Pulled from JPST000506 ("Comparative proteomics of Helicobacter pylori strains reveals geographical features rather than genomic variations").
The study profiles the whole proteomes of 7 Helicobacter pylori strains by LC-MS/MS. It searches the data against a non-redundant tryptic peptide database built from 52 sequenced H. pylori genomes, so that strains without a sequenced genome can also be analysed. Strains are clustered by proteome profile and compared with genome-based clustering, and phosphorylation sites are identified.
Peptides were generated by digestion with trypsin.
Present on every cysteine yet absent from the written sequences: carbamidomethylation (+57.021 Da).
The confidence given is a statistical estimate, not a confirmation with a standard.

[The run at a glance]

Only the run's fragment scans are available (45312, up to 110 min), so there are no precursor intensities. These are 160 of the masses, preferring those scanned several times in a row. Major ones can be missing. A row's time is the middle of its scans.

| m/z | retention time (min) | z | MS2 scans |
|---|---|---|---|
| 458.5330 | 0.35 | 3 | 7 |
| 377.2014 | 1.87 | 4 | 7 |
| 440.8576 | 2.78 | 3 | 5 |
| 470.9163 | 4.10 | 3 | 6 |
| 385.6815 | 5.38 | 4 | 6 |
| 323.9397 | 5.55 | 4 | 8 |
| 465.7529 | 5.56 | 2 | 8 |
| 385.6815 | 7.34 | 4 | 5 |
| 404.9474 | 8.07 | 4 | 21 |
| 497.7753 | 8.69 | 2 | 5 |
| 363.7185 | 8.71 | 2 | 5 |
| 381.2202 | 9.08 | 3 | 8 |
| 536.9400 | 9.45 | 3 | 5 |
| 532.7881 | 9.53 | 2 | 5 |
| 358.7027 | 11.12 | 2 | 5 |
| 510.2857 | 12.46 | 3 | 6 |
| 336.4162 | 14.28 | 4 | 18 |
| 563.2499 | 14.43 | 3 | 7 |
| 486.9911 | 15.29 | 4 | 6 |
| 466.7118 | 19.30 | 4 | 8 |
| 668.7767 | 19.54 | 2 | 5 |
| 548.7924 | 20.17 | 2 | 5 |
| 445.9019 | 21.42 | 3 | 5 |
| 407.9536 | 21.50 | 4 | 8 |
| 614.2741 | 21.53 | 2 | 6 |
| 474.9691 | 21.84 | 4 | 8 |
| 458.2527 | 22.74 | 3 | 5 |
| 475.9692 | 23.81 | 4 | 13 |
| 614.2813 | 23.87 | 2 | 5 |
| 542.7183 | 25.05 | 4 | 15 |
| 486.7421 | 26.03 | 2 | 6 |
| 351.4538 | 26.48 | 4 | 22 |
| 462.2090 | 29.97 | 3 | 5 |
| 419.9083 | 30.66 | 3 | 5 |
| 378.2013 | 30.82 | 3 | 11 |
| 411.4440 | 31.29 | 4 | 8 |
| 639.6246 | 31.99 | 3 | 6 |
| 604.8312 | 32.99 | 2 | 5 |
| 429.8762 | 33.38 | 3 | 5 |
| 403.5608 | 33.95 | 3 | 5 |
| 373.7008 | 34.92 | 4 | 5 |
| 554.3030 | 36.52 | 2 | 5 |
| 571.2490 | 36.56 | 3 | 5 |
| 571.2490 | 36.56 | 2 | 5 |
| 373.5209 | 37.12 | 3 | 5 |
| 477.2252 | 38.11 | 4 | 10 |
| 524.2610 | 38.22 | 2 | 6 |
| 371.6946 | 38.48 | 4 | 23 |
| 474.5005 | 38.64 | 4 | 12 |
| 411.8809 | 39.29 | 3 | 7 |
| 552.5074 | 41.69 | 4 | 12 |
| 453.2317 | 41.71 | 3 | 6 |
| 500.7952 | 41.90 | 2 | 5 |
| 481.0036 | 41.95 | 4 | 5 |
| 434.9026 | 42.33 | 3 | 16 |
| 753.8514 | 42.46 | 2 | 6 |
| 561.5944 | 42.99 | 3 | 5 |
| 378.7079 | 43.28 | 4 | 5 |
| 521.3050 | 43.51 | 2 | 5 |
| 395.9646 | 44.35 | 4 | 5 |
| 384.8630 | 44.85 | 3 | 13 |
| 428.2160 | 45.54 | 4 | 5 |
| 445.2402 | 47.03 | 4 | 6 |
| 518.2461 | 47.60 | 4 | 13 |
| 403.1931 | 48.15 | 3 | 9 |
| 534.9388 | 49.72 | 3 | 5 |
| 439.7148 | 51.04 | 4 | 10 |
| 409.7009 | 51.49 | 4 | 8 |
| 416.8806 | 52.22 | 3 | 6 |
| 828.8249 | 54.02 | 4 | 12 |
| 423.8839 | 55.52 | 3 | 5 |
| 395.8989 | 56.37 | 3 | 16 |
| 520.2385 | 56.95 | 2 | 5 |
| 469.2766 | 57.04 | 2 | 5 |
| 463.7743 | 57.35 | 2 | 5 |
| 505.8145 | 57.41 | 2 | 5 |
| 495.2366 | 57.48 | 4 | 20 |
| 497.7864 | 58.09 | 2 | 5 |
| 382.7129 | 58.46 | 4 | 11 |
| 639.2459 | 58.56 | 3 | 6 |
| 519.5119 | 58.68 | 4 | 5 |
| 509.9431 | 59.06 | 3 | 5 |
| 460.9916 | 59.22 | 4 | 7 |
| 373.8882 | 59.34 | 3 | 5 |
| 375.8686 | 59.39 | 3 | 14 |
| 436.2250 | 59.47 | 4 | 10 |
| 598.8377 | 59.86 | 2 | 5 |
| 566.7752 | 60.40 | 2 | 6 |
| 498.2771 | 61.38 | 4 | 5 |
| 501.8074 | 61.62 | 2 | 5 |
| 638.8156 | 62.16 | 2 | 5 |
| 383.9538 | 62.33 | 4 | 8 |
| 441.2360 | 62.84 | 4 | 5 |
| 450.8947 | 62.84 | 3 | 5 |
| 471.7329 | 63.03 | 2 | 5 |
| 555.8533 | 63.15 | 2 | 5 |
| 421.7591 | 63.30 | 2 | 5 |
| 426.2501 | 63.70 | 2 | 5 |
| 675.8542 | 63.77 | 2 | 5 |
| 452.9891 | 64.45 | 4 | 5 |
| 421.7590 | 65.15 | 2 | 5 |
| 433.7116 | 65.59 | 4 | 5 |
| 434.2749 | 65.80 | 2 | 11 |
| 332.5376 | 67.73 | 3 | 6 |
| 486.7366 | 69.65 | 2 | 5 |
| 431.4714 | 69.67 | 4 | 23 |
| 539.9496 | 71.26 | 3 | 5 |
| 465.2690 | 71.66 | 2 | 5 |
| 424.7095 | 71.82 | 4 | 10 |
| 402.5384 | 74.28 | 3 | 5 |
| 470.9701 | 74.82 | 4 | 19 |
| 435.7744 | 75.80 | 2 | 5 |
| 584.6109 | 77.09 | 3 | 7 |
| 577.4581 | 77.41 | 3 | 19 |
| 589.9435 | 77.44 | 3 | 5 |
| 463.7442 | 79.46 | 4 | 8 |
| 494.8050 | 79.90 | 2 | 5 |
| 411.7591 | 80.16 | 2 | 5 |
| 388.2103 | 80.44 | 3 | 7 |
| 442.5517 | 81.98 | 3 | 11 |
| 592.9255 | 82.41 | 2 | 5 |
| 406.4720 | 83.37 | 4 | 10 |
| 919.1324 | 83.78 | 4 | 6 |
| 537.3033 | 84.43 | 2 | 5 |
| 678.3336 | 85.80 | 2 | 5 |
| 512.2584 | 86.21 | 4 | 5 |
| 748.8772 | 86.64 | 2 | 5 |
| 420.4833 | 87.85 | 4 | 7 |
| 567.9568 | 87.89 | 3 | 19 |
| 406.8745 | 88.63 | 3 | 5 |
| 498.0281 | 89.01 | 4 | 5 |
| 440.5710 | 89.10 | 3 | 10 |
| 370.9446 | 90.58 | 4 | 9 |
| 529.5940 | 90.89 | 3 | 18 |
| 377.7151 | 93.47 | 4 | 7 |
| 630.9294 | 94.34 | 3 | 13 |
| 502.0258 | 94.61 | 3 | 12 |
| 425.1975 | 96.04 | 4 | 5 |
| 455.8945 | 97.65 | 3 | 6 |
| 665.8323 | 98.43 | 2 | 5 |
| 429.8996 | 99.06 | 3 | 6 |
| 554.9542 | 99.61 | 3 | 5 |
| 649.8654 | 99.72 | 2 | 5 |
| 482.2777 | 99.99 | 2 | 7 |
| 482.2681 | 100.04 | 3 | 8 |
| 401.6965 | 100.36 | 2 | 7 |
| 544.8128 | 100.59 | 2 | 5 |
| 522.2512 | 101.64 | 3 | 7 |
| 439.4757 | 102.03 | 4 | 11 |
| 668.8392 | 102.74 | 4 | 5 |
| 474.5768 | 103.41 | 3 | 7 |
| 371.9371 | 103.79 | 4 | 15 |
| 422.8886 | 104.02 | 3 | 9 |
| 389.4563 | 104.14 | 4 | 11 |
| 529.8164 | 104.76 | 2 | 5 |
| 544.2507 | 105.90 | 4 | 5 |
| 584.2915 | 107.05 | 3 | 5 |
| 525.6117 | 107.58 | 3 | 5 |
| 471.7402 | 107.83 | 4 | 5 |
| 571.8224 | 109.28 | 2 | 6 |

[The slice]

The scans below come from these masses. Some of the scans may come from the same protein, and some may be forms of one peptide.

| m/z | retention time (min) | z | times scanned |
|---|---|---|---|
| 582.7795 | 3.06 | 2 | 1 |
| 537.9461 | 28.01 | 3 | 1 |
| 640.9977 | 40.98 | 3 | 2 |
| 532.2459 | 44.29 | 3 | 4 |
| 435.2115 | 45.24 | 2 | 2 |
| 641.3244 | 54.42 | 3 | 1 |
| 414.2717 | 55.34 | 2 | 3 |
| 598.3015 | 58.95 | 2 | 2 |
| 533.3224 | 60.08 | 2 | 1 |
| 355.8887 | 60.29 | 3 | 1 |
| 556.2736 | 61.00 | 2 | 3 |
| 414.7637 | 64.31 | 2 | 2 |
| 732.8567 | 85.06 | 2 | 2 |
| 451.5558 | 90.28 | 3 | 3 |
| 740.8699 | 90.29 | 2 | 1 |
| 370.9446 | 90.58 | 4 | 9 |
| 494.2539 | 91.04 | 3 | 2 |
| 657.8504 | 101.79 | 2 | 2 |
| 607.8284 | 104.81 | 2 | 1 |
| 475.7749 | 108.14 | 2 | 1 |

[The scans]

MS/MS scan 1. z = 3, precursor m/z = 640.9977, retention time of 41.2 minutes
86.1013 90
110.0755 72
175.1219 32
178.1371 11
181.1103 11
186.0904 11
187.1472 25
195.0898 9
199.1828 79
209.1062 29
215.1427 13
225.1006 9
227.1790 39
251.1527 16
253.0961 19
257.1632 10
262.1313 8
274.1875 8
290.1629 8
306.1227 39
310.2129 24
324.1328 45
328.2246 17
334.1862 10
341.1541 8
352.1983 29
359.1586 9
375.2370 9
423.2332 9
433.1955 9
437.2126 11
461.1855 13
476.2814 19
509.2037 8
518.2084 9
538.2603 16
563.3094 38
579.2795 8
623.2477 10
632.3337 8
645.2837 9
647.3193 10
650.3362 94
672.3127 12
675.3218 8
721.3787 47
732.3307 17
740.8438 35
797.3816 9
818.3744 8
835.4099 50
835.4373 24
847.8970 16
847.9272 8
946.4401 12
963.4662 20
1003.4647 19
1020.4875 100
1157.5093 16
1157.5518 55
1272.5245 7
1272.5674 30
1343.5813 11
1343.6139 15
Proposed peptides: {"ILTLHADHGQNASSTTVR": "secure"}
Fragment matches: y1 175.1219, a2 199.1828, b2 227.1790, y2-NH3 257.1632, y2 274.1875, b3-H2O 310.2129, b3 328.2246, y3 375.2370, int(TLHA) 423.2332, int(LHAD) 437.2126, int(HADH) 461.1855, y4 476.2814, y5 563.3094, y11++ 579.2795, y6-H2O 632.3337, y6 650.3362, y13++ 672.3127, y7 721.3787, y14-NH3++ 732.3307, y14++ 740.8438, y15++ 797.3816, y8 835.4373, y16++ 847.9272, y9-NH3 946.4401, y9 963.4662, y10-NH3 1003.4647, y10 1020.4875, y11 1157.5518, y12 1272.5674, y13 1343.6139

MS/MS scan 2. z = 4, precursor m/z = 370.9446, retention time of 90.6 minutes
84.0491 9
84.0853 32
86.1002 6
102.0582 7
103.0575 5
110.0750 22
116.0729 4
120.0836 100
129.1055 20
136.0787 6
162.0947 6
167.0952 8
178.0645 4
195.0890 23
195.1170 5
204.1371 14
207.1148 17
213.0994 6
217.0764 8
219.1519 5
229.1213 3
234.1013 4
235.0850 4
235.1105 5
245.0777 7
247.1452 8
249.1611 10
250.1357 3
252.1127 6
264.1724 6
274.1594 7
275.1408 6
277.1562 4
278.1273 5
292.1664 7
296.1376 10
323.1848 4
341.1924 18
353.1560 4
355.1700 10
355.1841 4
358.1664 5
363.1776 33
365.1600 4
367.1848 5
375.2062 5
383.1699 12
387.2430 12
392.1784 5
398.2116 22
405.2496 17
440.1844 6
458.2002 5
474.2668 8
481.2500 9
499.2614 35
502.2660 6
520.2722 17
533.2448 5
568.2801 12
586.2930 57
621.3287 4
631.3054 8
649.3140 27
Proposed peptides: {"KYIDEVFSTGHGK": "secure"}
Fragment matches: imm. F 120.0836, y5+++ 167.0952, int(GH) 195.0890, y2 204.1371, int(DE) 245.0777, int(VF) 247.1452, int(YI-CO) 249.1611, y5++ 250.1357, a2 264.1724, b2-H2O 274.1594, b2-NH3 275.1408, int(YI) 277.1562, b2 292.1664, int(TGH) 296.1376, y3-H2O 323.1848, y3 341.1924, int(TGHG) 353.1560, y7++ 367.1848, int(STGH) 383.1699, b3-H2O 387.2430, int(YID) 392.1784, y4 398.2116, b3 405.2496, y9++ 481.2500, y5 499.2614, b4-H2O 502.2660, b4 520.2722, y6-H2O 568.2801, y6 586.2930, b5-H2O 631.3054, b5 649.3140

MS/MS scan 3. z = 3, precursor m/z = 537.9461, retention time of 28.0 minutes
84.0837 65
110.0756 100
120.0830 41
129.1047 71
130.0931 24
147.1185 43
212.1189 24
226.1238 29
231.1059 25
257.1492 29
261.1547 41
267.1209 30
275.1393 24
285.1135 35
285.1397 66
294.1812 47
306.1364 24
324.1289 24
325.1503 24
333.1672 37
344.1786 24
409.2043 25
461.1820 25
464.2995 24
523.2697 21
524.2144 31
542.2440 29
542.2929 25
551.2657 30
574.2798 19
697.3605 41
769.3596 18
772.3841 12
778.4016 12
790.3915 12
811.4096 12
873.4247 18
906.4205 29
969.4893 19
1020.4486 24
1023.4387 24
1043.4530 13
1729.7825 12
Proposed peptides: none found

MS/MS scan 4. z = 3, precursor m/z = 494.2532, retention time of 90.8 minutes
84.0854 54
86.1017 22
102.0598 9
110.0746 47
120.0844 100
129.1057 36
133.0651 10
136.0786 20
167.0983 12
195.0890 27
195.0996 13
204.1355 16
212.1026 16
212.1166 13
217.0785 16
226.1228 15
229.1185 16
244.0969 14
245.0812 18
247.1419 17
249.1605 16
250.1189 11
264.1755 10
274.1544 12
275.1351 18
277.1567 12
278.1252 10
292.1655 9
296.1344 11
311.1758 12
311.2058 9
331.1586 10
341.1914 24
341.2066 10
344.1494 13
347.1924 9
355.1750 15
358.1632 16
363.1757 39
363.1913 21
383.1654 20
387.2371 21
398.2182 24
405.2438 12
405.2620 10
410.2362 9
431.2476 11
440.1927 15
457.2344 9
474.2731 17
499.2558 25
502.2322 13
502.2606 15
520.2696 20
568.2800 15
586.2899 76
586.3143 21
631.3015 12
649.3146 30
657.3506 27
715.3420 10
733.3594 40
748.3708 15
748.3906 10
The same neutral mass as scan 2, in a different charge state and at about the same time. The peaks in common include scan 2's b3, b4, b5, y2, y3, y4, y5 and y6.
Proposed peptides: {"KYIDEVFSTGHGK": "probable", "KYIDEVFTSGHGK": "outside chance"}
Another sequence also explains some of the peaks.
Fragment matches under the best match: imm. Y 136.0786, y2 204.1355, a2 264.1755, b2-H2O 274.1544, b2-NH3 275.1351, int(TGH-H2O) 278.1252, b2 292.1655, int(TGH) 296.1344, y3 341.1914, int(STGH) 383.1654, b3-H2O 387.2371, y4 398.2182, b3 405.2438, y5 499.2558, b4-H2O 502.2606, b4 520.2696, y6-H2O 568.2800, y6 586.2899, b5-H2O 631.3015, b5 649.3146, y7-H2O 715.3420, y7 733.3594, b6 748.3906

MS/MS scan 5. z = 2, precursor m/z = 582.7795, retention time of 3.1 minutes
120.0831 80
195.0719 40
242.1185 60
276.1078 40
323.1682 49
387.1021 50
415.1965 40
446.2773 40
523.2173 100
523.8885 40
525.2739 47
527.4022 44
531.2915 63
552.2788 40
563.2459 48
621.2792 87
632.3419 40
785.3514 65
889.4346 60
Proposed peptides: unidentified

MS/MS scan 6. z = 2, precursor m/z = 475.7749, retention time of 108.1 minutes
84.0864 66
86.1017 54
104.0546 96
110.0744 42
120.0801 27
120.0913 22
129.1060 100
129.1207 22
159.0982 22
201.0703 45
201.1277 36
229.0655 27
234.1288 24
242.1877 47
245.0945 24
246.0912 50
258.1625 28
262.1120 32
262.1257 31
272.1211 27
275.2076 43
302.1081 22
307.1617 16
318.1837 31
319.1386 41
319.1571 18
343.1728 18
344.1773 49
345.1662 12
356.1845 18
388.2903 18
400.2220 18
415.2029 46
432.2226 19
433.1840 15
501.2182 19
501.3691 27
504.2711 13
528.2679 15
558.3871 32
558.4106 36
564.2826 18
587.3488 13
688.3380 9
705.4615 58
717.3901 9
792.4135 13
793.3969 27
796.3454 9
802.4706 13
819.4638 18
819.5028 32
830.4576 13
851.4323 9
Proposed peptides: {"MNFGILKK": "secure"}
Fragment matches: imm. M 104.0546, imm. F 120.0801, b2-NH3 229.0655, b2 246.0912, y2 275.2076, int(NFG) 319.1386, y3 388.2903, int(NFGI) 432.2226, y4 501.3691, y5 558.3871, y6 705.4615, y7-NH3 802.4706, y7 819.5028

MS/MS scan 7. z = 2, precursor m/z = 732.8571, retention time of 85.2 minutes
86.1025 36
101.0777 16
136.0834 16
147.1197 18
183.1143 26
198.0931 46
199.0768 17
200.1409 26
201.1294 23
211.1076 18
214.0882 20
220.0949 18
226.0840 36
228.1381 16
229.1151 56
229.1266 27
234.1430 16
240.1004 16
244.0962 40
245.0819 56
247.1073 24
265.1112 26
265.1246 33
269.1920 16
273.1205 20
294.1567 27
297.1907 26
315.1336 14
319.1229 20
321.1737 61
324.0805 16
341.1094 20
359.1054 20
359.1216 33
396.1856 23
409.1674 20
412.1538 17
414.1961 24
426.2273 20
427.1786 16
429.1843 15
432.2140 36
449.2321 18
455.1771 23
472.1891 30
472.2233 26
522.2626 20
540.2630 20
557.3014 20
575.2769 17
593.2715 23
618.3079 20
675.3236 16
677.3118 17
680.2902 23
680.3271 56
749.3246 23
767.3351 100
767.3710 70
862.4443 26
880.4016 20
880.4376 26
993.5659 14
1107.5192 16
Proposed peptides: {"LDENLLSSGSQSSK": "probable"}
Fragment matches: b2-H2O 211.1076, b2 229.1151, y2 234.1430, y3 321.1737, y4-NH3 432.2140, y4 449.2321, b4-NH3 455.1771, y6-H2O 575.2769, y7 680.3271, y8-H2O 749.3246, y8 767.3351, y9 880.4376

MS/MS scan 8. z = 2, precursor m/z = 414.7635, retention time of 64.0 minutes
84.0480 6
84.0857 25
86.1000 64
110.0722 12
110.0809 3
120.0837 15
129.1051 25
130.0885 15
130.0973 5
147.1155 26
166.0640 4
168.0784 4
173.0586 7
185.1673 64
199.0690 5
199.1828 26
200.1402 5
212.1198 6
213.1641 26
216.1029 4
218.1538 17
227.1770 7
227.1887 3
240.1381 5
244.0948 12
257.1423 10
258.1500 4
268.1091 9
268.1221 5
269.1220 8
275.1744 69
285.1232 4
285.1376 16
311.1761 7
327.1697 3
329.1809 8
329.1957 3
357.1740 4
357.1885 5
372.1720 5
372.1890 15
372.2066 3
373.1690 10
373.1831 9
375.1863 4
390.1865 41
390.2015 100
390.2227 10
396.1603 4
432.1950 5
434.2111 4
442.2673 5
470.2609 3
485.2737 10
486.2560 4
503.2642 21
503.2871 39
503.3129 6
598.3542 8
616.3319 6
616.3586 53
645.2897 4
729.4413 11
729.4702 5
Proposed peptides: {"VLIIN[+0.9840]GAK": "secure"}
Fragment matches: imm. L/I 86.1000, y1-H2O 129.1051, y1-NH3 130.0885, y1 147.1155, int(N[+0.9840]G) 173.0586, a2 185.1673, int(LI-CO) 199.1828, y2-H2O 200.1402, b2 213.1641, y2 218.1538, int(LI) 227.1770, int(N[+0.9840]GA) 244.0948, y3-NH3 258.1500, y3 275.1744, y4-H2O 372.1890, y4-NH3 373.1690, y4 390.2015, y5-NH3 486.2560, y5 503.2871, y6 616.3586, y7 729.4413

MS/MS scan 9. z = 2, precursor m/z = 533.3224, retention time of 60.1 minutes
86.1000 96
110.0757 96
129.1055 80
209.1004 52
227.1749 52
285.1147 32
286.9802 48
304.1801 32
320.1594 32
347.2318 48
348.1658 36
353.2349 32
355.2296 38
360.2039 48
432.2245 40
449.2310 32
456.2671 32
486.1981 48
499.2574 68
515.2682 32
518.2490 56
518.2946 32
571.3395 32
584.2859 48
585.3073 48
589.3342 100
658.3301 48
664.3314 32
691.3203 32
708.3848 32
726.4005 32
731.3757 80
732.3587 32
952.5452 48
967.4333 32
Proposed peptides: {"LLLHANGSLK": "secure"}
Fragment matches: b2 227.1749, y3 347.2318, y5 518.2946, y6 589.3342, y7-H2O 708.3848, y7 726.4005, y9 952.5452

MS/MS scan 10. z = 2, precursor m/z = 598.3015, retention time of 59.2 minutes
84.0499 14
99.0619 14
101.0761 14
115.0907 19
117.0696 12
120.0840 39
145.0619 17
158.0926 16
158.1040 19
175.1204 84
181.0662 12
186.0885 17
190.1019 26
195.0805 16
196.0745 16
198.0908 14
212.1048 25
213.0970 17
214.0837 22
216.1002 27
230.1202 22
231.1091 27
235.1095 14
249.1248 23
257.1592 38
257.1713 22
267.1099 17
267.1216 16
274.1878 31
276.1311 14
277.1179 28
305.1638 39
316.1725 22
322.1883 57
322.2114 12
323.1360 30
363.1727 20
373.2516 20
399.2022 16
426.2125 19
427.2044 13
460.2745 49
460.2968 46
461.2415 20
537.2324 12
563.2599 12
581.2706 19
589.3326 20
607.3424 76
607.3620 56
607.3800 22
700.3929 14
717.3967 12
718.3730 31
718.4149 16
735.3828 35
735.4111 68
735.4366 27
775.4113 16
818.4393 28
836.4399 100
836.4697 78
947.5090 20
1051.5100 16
Proposed peptides: {"GSSQTQFSVVR": "secure"}
Fragment matches: imm. F 120.0840, b2 145.0619, y1-NH3 158.0926, y1 175.1204, b3-H2O 214.0837, y2-NH3 257.1592, y2 274.1878, y3 373.2516, y4 460.2968, y5 607.3620, y6-H2O 717.3967, y6 735.4111, y7-H2O 818.4393, y7 836.4697, y8-NH3 947.5090

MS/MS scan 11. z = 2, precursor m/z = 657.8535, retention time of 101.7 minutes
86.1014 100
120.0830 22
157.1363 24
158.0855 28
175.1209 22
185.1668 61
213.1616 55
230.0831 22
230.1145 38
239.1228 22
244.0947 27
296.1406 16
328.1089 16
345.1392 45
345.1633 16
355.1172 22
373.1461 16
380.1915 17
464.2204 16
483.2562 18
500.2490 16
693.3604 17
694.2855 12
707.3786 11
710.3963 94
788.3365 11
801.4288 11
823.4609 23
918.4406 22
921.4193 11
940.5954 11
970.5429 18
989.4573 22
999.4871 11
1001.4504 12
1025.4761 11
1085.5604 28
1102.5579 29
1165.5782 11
Proposed peptides: {"TQDFIPIHTSR": "probable"}
Fragment matches: imm. F 120.0830, y1 175.1209, b2 230.1145, b3-NH3 328.1089, b3 345.1392, y4 500.2490, y6-NH3 693.3604, y6 710.3963, y8 970.5429, y9 1085.5604

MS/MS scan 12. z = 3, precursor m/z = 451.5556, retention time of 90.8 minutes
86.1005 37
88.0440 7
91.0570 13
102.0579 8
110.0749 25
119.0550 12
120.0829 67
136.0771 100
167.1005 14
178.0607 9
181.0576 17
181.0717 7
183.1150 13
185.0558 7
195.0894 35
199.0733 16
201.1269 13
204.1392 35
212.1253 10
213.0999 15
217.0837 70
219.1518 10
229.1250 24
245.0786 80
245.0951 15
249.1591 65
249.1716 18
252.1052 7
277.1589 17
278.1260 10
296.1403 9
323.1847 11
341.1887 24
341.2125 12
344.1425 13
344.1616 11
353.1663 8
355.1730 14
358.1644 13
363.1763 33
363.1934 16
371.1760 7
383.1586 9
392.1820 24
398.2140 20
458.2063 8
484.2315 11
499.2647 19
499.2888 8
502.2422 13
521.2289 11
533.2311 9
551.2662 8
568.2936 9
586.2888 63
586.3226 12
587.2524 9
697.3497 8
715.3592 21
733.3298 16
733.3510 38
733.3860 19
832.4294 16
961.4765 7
Compared with scan 4, the neutral mass is about 128.09 Da lighter. Recurring here: that scan's y3, y4, y5, y6 and y7. Moved by the same mass: scan 4's b3 to 277.1589 (b2 here), b4 to 392.1820 (b3 here), b5 to 521.2289 (b4 here).
Proposed peptides: {"YIDEVFSTGHGK": "probable"}
Fragment matches: imm. F 120.0829, imm. Y 136.0771, a2 249.1591, b2 277.1589, y3-H2O 323.1847, y3 341.1887, int(DEV) 344.1425, b3 392.1820, y4 398.2140, y5 499.2647, b4 521.2289, y6-H2O 568.2936, y6 586.2888, y7-H2O 715.3592, y7 733.3510, y8 832.4294, y9 961.4765

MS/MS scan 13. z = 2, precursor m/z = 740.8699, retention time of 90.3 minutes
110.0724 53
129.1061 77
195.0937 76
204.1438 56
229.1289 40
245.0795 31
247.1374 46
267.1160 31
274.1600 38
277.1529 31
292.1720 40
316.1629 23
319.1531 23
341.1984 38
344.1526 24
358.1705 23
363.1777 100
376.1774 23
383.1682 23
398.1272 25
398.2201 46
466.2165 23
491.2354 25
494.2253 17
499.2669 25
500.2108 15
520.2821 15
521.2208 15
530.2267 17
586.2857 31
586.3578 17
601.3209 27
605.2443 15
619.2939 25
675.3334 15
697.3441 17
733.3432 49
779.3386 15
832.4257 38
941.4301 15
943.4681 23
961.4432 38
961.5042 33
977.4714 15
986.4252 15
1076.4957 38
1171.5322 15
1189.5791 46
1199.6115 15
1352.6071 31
The same neutral mass as scan 4, at another charge. Shared peaks include scan 4's b4, y3, y4, y5 and y6.
Proposed peptides: {"KYIDEVFSTGHGK": "probable", "KYIDEVFTSGHGK": "outside chance"}
Another sequence also explains some of the peaks.
Fragment matches under the best match: imm. H 110.0724, b2-H2O 274.1600, y3 341.1984, int(STGH) 383.1682, y4 398.2201, y5 499.2669, b4 520.2821, y6 586.2857, y8 832.4257, y9-H2O 943.4681, y10 1076.4957, y11 1189.5791

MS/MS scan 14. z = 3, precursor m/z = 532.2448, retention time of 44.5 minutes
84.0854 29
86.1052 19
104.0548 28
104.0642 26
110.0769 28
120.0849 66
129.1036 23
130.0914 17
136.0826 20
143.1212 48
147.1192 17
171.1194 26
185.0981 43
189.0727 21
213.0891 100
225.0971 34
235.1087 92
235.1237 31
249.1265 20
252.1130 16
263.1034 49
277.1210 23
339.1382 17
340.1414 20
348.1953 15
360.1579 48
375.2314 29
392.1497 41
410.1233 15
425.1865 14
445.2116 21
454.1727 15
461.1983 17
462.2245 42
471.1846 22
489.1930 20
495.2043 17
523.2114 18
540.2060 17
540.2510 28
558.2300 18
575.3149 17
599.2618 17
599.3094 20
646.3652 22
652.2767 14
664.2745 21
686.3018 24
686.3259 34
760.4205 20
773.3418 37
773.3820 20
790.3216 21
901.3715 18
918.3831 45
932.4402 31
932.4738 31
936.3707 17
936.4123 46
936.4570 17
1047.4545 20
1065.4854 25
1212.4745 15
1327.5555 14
Proposed peptides: {"VAPDFEYSSHNNSK": "probable"}
Fragment matches: y4-NH3 445.2116, y4 462.2245, b10-H2O++ 558.2300, y11++ 664.2745, y6 686.3259, y7 773.3418, y8-H2O 918.3831, y8 936.4123, y9-H2O 1047.4545, y11 1327.5555

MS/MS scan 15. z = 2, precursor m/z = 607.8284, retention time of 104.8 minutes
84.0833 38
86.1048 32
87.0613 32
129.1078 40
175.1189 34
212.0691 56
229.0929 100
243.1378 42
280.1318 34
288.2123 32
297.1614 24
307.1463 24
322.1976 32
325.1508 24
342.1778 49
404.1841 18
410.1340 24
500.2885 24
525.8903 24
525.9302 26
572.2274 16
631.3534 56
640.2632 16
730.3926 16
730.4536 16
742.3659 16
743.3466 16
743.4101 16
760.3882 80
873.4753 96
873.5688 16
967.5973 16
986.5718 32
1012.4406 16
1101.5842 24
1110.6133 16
Proposed peptides: {"NNLLENTQIR": "secure"}
Fragment matches: y1 175.1189, b2-NH3 212.0691, b2 229.0929, b3-NH3 325.1508, b3 342.1778, y4-NH3 500.2885, y5 631.3534, y6 760.3882, y7 873.4753, y8 986.5718

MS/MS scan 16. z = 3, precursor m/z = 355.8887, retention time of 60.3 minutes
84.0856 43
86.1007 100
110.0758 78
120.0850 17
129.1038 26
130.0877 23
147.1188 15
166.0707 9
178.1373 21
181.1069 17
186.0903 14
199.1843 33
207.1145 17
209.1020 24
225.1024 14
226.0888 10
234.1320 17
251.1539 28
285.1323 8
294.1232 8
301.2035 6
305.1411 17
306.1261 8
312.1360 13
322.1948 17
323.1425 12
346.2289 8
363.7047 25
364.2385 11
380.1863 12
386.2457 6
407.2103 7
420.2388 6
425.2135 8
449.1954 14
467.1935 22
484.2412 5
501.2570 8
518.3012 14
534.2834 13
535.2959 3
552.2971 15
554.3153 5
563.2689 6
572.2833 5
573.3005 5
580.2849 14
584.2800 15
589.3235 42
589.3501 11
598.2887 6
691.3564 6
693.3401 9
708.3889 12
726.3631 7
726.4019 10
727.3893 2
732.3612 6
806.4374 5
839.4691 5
Same neutral mass as scan 9, in a different charge state and at about the same time. Recurring here: that scan's y5, y6 and y7.
Proposed peptides: {"LLLHANGSLK": "probable"}
Fragment matches: y1-NH3 130.0877, a2 199.1843, int(HAN) 323.1425, y7++ 363.7047, y4-H2O 386.2457, y8++ 420.2388, y5-NH3 501.2570, y5 518.3012, y6 589.3235, y7-H2O 708.3889, y7 726.4019, b8 806.4374, y8 839.4691

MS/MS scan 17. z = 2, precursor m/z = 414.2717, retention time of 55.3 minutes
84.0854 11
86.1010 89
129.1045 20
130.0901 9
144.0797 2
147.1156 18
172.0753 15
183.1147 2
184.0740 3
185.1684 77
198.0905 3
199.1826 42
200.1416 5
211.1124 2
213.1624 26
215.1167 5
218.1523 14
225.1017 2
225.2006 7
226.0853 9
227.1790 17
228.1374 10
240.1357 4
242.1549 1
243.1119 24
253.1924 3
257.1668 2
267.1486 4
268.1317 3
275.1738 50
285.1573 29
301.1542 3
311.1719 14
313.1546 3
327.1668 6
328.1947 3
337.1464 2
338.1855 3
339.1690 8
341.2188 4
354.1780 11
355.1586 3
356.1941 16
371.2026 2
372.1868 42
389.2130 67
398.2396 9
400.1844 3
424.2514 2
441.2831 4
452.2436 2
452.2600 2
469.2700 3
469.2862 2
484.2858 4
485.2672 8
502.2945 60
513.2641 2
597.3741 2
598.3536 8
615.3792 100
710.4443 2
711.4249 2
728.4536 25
Against scan 8, this peptide measures about 0.98 Da lighter. The peaks in common include that scan's b2, y1, y2 and y3. Moved by the same mass: that scan's y4 to 389.2130, y5 to 502.2945, y6 to 615.3792, y7 to 728.4536.
Proposed peptides: {"VLIINGAK": "secure"}
Fragment matches: y1 147.1156, a2 185.1684, y2-H2O 200.1416, b2 213.1624, y2 218.1523, int(NGA) 243.1119, y3 275.1738, int(ING) 285.1573, int(IIN) 341.2188, int(INGA) 356.1941, y4-H2O 371.2026, y4-NH3 372.1868, y4 389.2130, int(IING) 398.2396, y5-NH3 485.2672, y5 502.2945, y6-NH3 598.3536, y6 615.3792, y7 728.4536

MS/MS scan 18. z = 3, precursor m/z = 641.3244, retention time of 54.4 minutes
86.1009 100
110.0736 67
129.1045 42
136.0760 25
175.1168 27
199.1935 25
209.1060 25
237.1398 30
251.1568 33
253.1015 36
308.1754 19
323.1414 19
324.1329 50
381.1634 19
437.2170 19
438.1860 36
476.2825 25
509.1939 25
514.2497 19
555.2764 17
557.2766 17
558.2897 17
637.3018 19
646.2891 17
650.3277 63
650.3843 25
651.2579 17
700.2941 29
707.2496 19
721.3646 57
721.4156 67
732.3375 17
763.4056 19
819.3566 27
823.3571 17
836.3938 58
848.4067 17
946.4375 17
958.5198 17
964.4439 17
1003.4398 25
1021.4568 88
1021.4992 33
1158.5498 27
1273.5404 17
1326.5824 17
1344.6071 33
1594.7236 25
Proposed peptides: {"ILTLHADHGQN[+0.9840]ASSTTVR": "uncertain", "ILTLHADHGQ[+0.9840]NASSTTVR": "outside chance"}
The fragments leave the site open.
Fragment matches under the best match: imm. H 110.0736, y1 175.1168, int(HAD) 324.1329, int(LHAD) 437.2170, y4 476.2825, y12++ 637.3018, y14-H2O++ 732.3375, y16++ 848.4067, b9 958.5198, y10 1021.4992, y11 1158.5498, y13-H2O 1326.5824, y13 1344.6071

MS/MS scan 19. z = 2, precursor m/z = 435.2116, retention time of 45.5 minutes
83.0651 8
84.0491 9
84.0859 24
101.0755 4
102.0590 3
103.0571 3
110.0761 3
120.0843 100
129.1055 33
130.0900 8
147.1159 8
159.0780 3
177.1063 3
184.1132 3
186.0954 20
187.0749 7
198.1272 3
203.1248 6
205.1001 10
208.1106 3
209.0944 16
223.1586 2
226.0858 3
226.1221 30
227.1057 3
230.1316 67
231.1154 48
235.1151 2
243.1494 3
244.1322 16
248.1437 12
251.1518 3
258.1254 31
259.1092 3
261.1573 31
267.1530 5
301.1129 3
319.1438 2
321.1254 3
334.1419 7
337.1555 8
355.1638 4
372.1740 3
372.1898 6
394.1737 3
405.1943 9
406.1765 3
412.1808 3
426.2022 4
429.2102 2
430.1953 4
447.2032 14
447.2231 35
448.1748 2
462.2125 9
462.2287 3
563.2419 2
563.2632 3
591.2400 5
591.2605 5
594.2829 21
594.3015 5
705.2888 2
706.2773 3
Proposed peptides: {"QFFGENK": "secure"}
Fragment matches: y2-NH3 244.1322, a2 248.1437, b2-H2O 258.1254, b2-NH3 259.1092, y2 261.1573, int(GEN) 301.1129, int(FGE) 334.1419, y3-H2O 372.1898, b3-H2O 405.1943, b3-NH3 406.1765, parent-H2O++ 426.2022, y4-H2O 429.2102, y4-NH3 430.1953, y4 447.2231, b4-H2O 462.2125, b5-H2O 591.2605, y5 594.2829, b6-H2O 705.2888, b6-NH3 706.2773

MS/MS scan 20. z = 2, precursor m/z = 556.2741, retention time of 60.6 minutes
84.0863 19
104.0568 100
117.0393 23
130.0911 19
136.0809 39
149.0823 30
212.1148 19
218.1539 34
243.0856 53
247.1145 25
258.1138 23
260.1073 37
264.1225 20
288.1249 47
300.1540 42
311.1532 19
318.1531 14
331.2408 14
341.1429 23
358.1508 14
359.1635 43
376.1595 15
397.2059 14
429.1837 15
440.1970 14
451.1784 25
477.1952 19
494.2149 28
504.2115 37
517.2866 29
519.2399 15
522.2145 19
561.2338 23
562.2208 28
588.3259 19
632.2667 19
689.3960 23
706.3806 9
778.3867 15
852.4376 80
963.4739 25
Proposed peptides: {"MQYTADAIAK": "probable"}
Fragment matches: y2 218.1539, b2 260.1073, y6 588.3259, y7 689.3960, y8 852.4376, y9-NH3 963.4739

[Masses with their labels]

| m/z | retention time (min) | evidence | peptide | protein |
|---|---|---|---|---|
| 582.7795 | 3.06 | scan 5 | not assigned | - |
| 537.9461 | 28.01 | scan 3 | not assigned | - |
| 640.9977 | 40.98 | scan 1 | ILTLHADHGQNASSTTVR | gltA |
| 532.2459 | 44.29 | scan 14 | VAPDFEYSSHNNSK | a variant or close relative of pseB |
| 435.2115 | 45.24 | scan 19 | QFFGENK | alpB |
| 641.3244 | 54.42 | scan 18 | ILTLHADHGQN[+0.9840]ASSTTVR (only a guess) | gltA, if the peptide is right |
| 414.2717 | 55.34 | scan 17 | VLIINGAK | NAD(P)H-dependent oxidoreductase (A0A5M8VN75) |
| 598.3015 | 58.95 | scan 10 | GSSQTQFSVVR | pseB |
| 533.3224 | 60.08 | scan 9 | LLLHANGSLK | Protein hydE (A0A7K1P1W0) |
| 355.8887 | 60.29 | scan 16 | LLLHANGSLK | Protein hydE (A0A7K1P1W0) |
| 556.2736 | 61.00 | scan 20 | MQYTADAIAK | Two-component sensor histidine kinase (A0AAE7DUL5) |
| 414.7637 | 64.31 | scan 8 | VLIIN[+0.9840]GAK | NAD(P)H-dependent oxidoreductase (A0A5M8VN75) |
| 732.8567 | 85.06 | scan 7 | LDENLLSSGSQSSK | Thioredoxin fold domain-containing protein (A0ABD7CDU5) |
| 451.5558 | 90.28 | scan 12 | YIDEVFSTGHGK | a variant or close relative of NAD(P)H-dependent oxidoreductase (A0A5M8VN75) |
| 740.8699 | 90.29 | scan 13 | KYIDEVFSTGHGK | a variant or close relative of NAD(P)H-dependent oxidoreductase (A0A5M8VN75) |
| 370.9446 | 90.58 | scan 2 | KYIDEVFSTGHGK | a variant or close relative of NAD(P)H-dependent oxidoreductase (A0A5M8VN75) |
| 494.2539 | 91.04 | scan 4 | KYIDEVFSTGHGK | a variant or close relative of NAD(P)H-dependent oxidoreductase (A0A5M8VN75) |
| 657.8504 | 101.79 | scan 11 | TQDFIPIHTSR | Protein hydE (A0A7K1P1W0) |
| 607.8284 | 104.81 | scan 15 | NNLLENTQIR | Two-component sensor histidine kinase (A0AAE7DUL5) |
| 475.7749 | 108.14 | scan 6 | MNFGILKK | alpB |

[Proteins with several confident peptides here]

- Scans 2, 4, 8, 12, 13 and 17: 3 peptides of NAD(P)H-dependent oxidoreductase (F7218_07480, A0A5M8VN75) or of its close relatives.
- Scans 6 and 19: 2 peptides of Adhesin (alpB, A0PAR3). These scans cover residues 373-379 and 474-481 of its 528 residues.
- Scans 9, 11 and 16: 2 peptides of Protein hydE (F7218_07505, A0A7K1P1W0). These scans cover residues 150-160 and 314-323 of its 512 residues.
- Scans 10 and 14: 2 peptides of UDP-N-acetylglucosamine 4,6-dehydratase (inverting) (pseB, O25511) or of its close relatives.
- Scans 15 and 20: 2 peptides of Two-component sensor histidine kinase (HK440_05950, A0AAE7DUL5). These scans cover residues 34-53 of its 173 residues.